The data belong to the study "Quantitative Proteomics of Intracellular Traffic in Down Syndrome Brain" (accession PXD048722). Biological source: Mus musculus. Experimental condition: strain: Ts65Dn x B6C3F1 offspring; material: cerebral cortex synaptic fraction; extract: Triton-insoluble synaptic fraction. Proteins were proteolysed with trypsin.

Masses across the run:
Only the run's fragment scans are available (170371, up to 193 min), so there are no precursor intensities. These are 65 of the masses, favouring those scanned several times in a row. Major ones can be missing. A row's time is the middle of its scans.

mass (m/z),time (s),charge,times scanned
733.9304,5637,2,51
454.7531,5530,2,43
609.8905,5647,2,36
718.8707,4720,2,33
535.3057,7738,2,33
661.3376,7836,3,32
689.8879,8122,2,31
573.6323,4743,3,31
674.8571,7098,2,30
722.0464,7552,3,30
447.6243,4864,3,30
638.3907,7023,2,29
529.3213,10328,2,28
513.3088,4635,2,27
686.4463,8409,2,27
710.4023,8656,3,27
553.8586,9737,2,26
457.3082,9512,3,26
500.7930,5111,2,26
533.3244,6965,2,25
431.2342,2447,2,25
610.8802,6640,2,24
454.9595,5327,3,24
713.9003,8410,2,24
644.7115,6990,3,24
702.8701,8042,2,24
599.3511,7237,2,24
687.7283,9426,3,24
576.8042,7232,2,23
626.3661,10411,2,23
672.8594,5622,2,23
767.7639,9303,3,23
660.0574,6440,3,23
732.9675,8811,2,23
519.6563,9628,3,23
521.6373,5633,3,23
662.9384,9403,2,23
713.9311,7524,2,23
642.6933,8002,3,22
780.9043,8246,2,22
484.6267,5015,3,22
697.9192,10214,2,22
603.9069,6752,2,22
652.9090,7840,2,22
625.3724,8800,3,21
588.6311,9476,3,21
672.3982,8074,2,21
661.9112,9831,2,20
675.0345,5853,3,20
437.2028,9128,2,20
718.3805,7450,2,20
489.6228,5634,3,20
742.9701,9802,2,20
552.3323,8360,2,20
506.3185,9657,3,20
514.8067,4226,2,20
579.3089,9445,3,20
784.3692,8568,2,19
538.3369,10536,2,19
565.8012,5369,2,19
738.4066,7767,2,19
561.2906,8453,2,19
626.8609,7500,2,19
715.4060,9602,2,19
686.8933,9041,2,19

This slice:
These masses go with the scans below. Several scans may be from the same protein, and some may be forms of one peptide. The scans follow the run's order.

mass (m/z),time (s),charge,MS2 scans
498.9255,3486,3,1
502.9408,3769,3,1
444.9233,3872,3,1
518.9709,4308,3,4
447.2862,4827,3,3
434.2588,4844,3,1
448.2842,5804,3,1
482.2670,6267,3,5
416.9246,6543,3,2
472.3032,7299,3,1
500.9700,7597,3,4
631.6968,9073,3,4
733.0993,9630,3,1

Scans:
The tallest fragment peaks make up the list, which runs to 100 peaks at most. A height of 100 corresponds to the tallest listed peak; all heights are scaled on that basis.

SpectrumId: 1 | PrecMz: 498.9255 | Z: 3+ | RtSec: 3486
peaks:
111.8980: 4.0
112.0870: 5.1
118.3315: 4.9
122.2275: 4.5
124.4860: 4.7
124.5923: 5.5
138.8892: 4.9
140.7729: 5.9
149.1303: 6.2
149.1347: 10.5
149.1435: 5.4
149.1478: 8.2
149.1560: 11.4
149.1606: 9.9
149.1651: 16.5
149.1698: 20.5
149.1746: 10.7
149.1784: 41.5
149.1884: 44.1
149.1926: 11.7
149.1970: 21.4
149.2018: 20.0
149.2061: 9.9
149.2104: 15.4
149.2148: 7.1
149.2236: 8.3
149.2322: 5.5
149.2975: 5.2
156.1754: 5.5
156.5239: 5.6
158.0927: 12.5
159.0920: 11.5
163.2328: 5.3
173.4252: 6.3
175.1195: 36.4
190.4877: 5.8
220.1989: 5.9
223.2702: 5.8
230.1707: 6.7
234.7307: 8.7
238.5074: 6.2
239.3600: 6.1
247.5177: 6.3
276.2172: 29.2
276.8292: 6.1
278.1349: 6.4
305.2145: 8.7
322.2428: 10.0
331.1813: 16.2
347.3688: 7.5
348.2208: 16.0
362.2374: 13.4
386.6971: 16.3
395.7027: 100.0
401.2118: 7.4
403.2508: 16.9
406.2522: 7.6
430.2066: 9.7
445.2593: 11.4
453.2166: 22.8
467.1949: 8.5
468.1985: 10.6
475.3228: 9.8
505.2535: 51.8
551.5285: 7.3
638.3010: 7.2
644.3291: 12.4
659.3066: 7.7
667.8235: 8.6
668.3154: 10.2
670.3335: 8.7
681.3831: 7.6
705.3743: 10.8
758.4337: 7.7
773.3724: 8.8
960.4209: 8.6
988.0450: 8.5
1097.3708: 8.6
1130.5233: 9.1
Assignment: [TMTpro]-GLDDERGSWR
Estimated confidence: confident
Lower-ranked matches: none
From: Eukaryotic translation initiation factor 3 subunit A (Eif3a, P23116)
Identified fragments:
112.09 → immonium R-NH3
158.09 → y1-NH3
159.09 → immonium W
175.12 → y1
305.21 → cleaved tag
331.18 → y5^2
362.24 → b1
386.70 → y6-H2O^2
395.70 → y6^2
430.21 → internal-ERGS
453.22 → y7^2
475.32 → b2
505.25 → y4
644.33 → y5-NH3
705.37 → b4
773.37 → y6-NH3

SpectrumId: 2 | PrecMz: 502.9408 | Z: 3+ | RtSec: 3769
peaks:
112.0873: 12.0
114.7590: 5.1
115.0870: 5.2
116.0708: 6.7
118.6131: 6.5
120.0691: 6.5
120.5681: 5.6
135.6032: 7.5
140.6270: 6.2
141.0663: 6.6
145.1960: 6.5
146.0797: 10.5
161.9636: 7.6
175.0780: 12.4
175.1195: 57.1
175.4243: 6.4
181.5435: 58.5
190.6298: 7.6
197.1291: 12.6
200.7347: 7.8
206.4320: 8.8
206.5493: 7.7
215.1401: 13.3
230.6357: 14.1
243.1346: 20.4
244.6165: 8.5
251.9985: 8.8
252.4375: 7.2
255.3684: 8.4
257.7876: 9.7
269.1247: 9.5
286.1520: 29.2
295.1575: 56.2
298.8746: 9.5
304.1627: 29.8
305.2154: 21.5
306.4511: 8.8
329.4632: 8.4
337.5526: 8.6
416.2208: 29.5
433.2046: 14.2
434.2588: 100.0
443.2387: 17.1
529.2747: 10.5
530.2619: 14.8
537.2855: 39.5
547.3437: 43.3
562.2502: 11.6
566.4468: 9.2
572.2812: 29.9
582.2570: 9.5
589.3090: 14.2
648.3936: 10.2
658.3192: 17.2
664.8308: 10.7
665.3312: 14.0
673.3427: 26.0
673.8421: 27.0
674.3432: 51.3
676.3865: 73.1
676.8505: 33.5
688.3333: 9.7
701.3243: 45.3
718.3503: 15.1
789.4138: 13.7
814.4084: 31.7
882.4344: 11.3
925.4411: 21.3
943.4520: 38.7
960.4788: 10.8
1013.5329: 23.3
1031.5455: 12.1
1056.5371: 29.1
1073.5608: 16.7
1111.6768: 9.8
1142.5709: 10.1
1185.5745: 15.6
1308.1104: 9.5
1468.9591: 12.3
Assignment: [TMTpro]-ELEIEERER
Estimated confidence: confident
Lower-ranked matches: none
From: Eukaryotic translation initiation factor 3 subunit A (Eif3a, P23116)
Identified fragments:
112.09 → immonium R-NH3
175.12 → y1
215.14 → internal-LE-CO
230.64 → y3^2
243.13 → internal-LE
286.15 → y2-H2O
295.16 → y4^2
304.16 → y2
305.22 → cleaved tag
416.22 → y6^2
434.26 → b1
443.24 → y3-NH3
537.29 → y8^2
547.34 → b2
572.28 → y4-NH3
589.31 → y4
648.39 → a3
676.39 → b3
701.32 → y5-NH3
718.35 → y5
814.41 → y6-NH3
943.45 → y7-NH3
960.48 → y7
1056.54 → y8-NH3
1073.56 → y8

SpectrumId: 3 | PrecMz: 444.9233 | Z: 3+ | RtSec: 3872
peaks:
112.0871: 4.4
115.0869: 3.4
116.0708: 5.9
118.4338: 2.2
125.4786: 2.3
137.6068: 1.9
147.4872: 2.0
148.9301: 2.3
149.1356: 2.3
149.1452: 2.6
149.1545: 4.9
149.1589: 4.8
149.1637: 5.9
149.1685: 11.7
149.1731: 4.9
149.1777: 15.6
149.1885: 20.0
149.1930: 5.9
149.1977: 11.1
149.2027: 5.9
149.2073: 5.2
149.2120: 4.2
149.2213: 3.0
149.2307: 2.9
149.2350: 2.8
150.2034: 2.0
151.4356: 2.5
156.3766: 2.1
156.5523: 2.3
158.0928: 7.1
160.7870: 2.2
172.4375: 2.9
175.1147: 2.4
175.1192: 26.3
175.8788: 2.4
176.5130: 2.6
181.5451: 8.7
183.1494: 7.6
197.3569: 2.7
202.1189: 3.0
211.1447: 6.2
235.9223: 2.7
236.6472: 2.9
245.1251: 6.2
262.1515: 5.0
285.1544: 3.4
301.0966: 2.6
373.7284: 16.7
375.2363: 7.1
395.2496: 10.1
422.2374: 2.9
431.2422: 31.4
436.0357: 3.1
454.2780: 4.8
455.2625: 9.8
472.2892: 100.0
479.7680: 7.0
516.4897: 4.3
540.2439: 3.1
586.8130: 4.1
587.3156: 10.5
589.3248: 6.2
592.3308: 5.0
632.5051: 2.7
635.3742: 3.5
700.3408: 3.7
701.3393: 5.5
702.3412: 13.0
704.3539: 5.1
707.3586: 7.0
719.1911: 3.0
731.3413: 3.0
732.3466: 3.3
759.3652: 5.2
Assignment: [TMTpro]-RLGDDPLSR
Estimated confidence: confident
Lower-ranked matches: none
From: Eukaryotic translation initiation factor 3 subunit A (Eif3a, P23116)
Identified fragments:
112.09 → immonium R-NH3
158.09 → y1-NH3
175.12 → y1
183.15 → internal-PL-CO
211.14 → internal-PL
236.65 → y4^2
245.13 → y2-NH3
262.15 → y2
285.15 → y5-H2O^2
373.73 → b4^2
375.24 → y3
422.24 → b5-H2O^2
431.24 → b5^2
454.28 → y4-H2O
455.26 → y4-NH3
472.29 → y4
479.77 → b6^2
587.32 → y5
702.34 → y6
759.37 → y7

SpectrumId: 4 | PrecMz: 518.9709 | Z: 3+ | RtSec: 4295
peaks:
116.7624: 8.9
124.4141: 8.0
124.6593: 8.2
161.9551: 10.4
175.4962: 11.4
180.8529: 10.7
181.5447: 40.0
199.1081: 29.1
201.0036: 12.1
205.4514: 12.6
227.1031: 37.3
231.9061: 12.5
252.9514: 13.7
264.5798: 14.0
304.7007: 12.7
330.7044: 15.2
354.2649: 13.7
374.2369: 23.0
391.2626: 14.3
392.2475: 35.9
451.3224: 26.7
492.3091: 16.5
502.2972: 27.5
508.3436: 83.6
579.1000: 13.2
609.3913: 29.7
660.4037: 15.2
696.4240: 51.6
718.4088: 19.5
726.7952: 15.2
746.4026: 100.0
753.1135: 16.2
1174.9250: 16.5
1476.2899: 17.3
Assignment: [TMTpro]-SQPELSTGK[TMTpro]
Estimated confidence: confident
Lower-ranked matches: none
From: PEX5-related protein (Pex5l, Q8C437)
Identified fragments:
199.11 → internal-PE-CO
227.10 → internal-PE
392.25 → b1
451.32 → y1
492.31 → a2
502.30 → b2-H2O
508.34 → y2
609.39 → y3
696.42 → y4
718.41 → a4
746.40 → b4

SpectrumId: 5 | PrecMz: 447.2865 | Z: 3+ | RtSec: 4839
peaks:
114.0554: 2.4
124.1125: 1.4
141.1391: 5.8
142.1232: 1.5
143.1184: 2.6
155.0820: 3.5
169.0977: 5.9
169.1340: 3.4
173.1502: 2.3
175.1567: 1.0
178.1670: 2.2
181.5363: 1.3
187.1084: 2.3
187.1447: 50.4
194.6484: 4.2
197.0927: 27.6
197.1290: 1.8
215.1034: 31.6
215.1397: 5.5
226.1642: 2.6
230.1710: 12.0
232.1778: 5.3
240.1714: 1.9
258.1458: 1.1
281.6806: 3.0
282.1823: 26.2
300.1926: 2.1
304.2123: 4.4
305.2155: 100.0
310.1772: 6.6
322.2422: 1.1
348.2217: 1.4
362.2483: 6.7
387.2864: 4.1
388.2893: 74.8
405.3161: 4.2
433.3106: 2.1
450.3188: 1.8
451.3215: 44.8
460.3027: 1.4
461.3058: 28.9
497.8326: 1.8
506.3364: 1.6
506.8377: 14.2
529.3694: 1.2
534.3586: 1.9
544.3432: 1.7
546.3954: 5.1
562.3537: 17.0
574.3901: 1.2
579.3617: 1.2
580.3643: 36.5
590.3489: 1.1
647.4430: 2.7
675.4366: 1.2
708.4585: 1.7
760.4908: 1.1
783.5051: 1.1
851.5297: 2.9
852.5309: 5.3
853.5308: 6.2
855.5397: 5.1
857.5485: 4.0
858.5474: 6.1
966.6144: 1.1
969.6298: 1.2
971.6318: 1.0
Assignment: [TMTpro]-VGTVVEK[TMTpro]
Estimated confidence: leaning
Lower-ranked matches: none
From: Bis(5'-adenosyl)-triphosphatase (Fhit, O89106), if the peptide is right
Identified fragments:
226.16 → y1^2
258.15 → internal-GTV
281.68 → y2-H2O^2
282.18 → internal-TVV-H2O
300.19 → internal-TVV
305.22 → cleaved tag
433.31 → a2
451.32 → y1
461.31 → b2
534.36 → a3
544.34 → b3-H2O
562.35 → b3
580.36 → y2
760.49 → b5

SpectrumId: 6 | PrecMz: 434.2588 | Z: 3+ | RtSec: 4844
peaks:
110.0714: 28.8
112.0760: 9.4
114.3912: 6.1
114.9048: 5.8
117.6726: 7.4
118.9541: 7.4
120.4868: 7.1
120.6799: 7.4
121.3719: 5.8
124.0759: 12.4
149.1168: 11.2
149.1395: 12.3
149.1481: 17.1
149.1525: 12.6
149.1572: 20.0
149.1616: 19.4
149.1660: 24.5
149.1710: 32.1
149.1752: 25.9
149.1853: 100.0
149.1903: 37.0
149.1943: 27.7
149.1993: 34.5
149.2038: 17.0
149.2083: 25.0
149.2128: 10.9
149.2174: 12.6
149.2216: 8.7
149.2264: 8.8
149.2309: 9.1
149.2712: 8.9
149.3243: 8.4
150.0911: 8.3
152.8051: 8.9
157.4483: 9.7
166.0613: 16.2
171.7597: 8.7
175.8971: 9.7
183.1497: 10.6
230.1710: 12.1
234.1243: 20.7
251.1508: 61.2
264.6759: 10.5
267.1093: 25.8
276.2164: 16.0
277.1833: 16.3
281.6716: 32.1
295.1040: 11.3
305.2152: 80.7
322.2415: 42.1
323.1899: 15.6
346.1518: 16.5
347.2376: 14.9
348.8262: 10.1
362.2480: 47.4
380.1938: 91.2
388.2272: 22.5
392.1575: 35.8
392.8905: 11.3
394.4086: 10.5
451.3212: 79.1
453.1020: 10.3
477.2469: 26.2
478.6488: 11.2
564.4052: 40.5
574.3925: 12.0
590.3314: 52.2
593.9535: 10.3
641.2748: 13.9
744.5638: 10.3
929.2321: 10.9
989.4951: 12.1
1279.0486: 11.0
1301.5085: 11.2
Assignment: IHEPIM[Oxidation]LK[TMTpro]
Estimated confidence: confident
Lower-ranked matches: none
From: Eukaryotic translation initiation factor 3 subunit A (Eif3a, P23116)
Identified fragments:
110.07 → immonium H
251.15 → b2
305.22 → cleaved tag
380.19 → b3
451.32 → y1
477.25 → b4
564.41 → y2
590.33 → b5

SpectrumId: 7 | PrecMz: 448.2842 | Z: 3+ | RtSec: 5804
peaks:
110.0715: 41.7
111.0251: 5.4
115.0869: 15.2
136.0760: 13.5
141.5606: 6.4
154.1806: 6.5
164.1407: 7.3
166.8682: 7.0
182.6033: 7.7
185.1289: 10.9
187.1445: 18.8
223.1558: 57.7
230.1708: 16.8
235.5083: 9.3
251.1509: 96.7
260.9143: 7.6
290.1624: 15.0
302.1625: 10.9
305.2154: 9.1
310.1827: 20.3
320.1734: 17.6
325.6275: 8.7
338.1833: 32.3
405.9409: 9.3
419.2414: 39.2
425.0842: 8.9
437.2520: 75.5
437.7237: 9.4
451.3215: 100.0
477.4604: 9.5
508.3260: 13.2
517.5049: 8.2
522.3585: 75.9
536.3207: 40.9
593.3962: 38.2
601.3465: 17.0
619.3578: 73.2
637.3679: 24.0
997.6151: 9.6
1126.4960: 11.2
Assignment: HLSVVTLAAK[TMTpro]
Estimated confidence: confident
Lower-ranked matches: none
From: COP9 signalosome complex subunit 7a (Cops7a, Q9CZ04)
Identified fragments:
110.07 → immonium H
185.13 → internal-LA
223.16 → a2
251.15 → b2
305.22 → cleaved tag
320.17 → b3-H2O
338.18 → b3
419.24 → b4-H2O
437.25 → b4
451.32 → y1
508.33 → a5
522.36 → y2
536.32 → b5
593.40 → y3
619.36 → b6-H2O
637.37 → b6

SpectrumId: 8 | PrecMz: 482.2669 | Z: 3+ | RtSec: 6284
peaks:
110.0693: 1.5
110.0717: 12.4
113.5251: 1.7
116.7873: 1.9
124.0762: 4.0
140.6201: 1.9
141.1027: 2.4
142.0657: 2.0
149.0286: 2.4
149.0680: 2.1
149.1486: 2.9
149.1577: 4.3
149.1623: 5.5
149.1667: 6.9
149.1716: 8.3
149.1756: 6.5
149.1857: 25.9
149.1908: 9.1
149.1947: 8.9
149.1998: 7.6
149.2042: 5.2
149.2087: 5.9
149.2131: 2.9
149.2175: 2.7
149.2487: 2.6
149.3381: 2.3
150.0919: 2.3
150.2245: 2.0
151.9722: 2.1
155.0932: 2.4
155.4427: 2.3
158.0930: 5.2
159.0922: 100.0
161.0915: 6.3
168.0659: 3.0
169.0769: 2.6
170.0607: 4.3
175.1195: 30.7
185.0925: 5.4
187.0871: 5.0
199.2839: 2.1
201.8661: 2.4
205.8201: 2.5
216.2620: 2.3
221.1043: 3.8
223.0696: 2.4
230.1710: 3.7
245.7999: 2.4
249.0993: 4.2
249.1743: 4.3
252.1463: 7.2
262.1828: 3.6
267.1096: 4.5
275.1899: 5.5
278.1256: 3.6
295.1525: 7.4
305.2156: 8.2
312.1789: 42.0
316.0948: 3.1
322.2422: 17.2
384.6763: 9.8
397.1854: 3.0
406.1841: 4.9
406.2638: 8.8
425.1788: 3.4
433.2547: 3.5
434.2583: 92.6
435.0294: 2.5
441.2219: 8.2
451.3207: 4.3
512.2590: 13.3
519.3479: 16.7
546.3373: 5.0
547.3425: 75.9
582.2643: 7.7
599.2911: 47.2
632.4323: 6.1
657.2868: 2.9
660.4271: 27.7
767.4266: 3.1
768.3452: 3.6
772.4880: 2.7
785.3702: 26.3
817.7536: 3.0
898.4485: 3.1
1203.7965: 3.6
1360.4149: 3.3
Assignment: [TMTpro]-ELLWSAEHR
Estimated confidence: confident
Lower-ranked matches: none
From: PEX5-related protein (Pex5l, Q8C437)
Identified fragments:
110.07 → immonium H
158.09 → y1-NH3
159.09 → immonium W
175.12 → y1
249.10 → internal-EH-H2O
267.11 → internal-EH
295.15 → y2-NH3
305.22 → cleaved tag
312.18 → y2
384.68 → y6-NH3^2
406.26 → a1
425.18 → internal-SAEH
434.26 → b1
441.22 → y3
512.26 → y4
519.35 → a2
547.34 → b2
582.26 → y5-NH3
599.29 → y5
632.43 → a3
660.43 → b3
768.35 → y6-NH3
785.37 → y6
898.45 → y7

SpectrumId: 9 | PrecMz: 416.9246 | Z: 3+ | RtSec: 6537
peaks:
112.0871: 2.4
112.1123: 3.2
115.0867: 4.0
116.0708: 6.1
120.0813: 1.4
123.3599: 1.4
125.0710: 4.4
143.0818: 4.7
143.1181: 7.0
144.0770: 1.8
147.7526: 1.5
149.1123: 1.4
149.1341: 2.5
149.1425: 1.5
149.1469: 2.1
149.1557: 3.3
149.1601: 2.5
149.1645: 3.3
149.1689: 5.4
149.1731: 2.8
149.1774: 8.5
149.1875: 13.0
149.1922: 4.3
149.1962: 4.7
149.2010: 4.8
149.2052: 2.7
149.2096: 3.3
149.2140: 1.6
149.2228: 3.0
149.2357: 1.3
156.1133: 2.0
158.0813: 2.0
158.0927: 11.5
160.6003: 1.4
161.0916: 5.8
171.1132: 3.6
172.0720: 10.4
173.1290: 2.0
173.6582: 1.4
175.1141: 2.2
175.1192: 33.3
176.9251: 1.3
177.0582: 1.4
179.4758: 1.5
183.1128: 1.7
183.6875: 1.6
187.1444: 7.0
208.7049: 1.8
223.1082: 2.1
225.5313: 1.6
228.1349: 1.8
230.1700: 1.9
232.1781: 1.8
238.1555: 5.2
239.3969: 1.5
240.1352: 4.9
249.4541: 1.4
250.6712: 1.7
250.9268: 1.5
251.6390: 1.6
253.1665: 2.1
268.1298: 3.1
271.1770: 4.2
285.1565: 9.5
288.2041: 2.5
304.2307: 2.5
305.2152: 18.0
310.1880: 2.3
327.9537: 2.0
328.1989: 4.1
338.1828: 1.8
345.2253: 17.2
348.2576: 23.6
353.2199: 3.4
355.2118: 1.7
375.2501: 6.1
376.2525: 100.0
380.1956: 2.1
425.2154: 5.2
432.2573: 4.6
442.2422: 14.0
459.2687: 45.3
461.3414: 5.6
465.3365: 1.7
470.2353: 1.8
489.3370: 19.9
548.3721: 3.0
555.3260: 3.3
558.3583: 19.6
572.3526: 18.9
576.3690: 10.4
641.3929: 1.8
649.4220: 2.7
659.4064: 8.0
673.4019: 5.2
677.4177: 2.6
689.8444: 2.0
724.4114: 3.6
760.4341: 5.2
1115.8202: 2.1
Assignment: [TMTpro]-AISTLNGLR
Estimated confidence: confident
Lower-ranked matches: none
From: ELAV-like protein 1 (Elavl1, P70372)
Identified fragments:
112.09 → immonium R-NH3
143.12 → internal-GL-CO
144.08 → internal-NG-CO
158.09 → y1-NH3
171.11 → internal-GL
172.07 → internal-NG
175.12 → y1
228.13 → internal-LN
271.18 → y2-NH3
285.16 → internal-LNG
288.20 → y2
305.22 → cleaved tag
328.20 → y3-NH3
345.23 → y3
348.26 → a1
376.25 → b1
442.24 → y4-NH3
459.27 → y4
461.34 → a2
489.34 → b2
548.37 → a3
555.33 → y5-NH3
558.36 → b3-H2O
572.35 → y5
576.37 → b3
649.42 → a4
659.41 → b4-H2O
673.40 → y6
677.42 → b4
760.43 → y7

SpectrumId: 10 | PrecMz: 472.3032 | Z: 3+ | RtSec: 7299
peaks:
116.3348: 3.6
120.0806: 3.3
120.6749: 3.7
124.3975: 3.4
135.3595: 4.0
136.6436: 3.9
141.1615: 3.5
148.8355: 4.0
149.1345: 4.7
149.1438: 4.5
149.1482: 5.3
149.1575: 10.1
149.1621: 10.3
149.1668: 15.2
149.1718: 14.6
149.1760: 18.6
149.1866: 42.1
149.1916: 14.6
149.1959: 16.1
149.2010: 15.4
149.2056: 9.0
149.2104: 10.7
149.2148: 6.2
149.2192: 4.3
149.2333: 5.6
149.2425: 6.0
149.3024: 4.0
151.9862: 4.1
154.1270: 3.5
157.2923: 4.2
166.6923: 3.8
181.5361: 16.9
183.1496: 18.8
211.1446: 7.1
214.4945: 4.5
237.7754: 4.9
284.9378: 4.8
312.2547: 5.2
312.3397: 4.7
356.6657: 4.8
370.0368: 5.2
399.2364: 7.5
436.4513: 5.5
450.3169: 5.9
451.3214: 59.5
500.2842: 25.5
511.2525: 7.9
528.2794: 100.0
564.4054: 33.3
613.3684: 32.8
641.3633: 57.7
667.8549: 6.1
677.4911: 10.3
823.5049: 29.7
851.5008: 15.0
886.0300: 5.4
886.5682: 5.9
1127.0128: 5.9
Assignment: RLEEIPLIK[TMTpro]
Estimated confidence: confident
Lower-ranked matches: none
From: Eukaryotic translation initiation factor 3 subunit A (Eif3a, P23116)
Identified fragments:
399.24 → b3
451.32 → y1
500.28 → a4
511.25 → b4-NH3
528.28 → b4
564.41 → y2
613.37 → a5
641.36 → b5
677.49 → y3
823.50 → a7
851.50 → b7

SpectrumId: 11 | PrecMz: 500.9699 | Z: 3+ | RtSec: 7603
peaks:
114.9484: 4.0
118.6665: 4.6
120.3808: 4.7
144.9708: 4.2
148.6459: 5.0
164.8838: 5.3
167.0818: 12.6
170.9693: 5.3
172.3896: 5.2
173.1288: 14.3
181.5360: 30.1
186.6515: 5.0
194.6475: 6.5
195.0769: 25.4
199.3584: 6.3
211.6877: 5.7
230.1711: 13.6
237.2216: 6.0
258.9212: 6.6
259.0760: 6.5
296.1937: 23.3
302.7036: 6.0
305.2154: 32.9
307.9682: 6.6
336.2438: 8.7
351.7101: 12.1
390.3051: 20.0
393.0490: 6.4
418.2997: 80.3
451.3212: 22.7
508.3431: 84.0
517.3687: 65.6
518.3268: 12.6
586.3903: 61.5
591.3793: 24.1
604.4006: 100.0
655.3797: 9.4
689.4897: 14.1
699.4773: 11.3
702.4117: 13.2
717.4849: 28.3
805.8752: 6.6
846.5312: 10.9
Assignment: [TMTpro]-LVSLEM[Oxidation]GK[TMTpro]
Estimated confidence: confident
Lower-ranked matches: none
From: Alpha-aminoadipic semialdehyde dehydrogenase (Aldh7a1, Q9DBF1)
Identified fragments:
305.22 → cleaved tag
390.31 → a1
418.30 → b1
451.32 → y1
508.34 → y2
517.37 → b2
586.39 → b3-H2O
591.38 → y3-CH4SO
604.40 → b3
655.38 → y3
689.49 → a4
699.48 → b4-H2O
717.48 → b4
846.53 → b5

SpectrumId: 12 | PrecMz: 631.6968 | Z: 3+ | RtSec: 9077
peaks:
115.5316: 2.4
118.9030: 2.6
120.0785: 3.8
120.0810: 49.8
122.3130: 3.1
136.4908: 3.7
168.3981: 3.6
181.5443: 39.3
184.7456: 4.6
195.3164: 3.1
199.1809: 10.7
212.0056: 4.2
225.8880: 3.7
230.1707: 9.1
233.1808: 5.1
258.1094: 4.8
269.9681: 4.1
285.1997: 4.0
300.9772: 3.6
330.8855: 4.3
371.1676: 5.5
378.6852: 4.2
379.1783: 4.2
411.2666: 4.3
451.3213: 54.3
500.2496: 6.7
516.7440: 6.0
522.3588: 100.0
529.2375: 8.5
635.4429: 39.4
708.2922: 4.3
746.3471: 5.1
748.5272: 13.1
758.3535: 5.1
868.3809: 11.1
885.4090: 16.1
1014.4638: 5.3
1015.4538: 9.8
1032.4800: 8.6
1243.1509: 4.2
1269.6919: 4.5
Assignment: VTGQNQEQFLLLAK[TMTpro]
Estimated confidence: confident
Lower-ranked matches: none
From: COP9 signalosome complex subunit 7a (Cops7a, Q9CZ04)
Identified fragments:
120.08 → immonium F
258.11 → internal-QE
371.17 → internal-QNQ
451.32 → y1
500.25 → b5
522.36 → y2
635.44 → y3
748.53 → y4
868.38 → b8-NH3
885.41 → b8
1014.46 → b9-H2O
1015.45 → b9-NH3
1032.48 → b9

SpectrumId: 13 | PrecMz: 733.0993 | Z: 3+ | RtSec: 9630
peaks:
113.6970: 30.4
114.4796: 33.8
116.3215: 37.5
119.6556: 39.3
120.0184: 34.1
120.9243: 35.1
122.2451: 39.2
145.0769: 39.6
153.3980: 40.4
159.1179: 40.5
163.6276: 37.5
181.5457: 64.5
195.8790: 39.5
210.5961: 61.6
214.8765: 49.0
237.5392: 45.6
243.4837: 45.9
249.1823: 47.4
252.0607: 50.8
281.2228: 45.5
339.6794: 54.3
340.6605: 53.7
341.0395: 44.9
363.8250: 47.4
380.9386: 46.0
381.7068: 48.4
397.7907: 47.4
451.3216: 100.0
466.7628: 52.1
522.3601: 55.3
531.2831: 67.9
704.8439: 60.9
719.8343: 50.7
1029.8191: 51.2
Assignment: [TMTpro]-VTGQNQEQFLLLAK[TMTpro]
Estimated confidence: tentative
Lower-ranked matches: none
From: COP9 signalosome complex subunit 7a (Cops7a, Q9CZ04), if the peptide is right
Identified fragments:
451.32 → y1
522.36 → y2

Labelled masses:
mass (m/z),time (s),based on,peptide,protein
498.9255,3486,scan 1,[TMTpro]-GLDDERGSWR,Eif3a
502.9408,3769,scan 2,[TMTpro]-ELEIEERER,Eif3a
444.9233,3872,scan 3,[TMTpro]-RLGDDPLSR,Eif3a
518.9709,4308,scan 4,[TMTpro]-SQPELSTGK[TMTpro],Pex5l
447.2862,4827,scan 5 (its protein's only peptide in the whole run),[TMTpro]-VGTVVEK[TMTpro] (uncertain),"Fhit, if the peptide is right (rests on one peptide)"
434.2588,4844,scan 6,IHEPIM[Oxidation]LK[TMTpro],Eif3a
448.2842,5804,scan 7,HLSVVTLAAK[TMTpro],Cops7a
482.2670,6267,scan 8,[TMTpro]-ELLWSAEHR,Pex5l
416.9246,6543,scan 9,[TMTpro]-AISTLNGLR,Elavl1
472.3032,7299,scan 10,RLEEIPLIK[TMTpro],Eif3a
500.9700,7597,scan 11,[TMTpro]-LVSLEM[Oxidation]GK[TMTpro],Aldh7a1
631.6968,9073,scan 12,VTGQNQEQFLLLAK[TMTpro],Cops7a
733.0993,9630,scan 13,[TMTpro]-VTGQNQEQFLLLAK[TMTpro] (uncertain),"Cops7a, if the peptide is right"

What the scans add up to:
- Scans 1, 2, 3, 6 and 10: 5 peptides of Eukaryotic translation initiation factor 3 subunit A (Eif3a, P23116). These scans cover residues 46-53, 703-711, 862-870, 877-885 and 1021-1030 of its 1344 residues.
- Scans 4 and 8: 2 peptides of PEX5-related protein (Pex5l, Q8C437). These scans cover residues 148-165 of its 567 residues.
- Scans 7 and 12: 2 peptides of COP9 signalosome complex subunit 7a (Cops7a, Q9CZ04). These scans cover residues 7-20 and 98-107 of its 275 residues. Scan 13 may belong here too.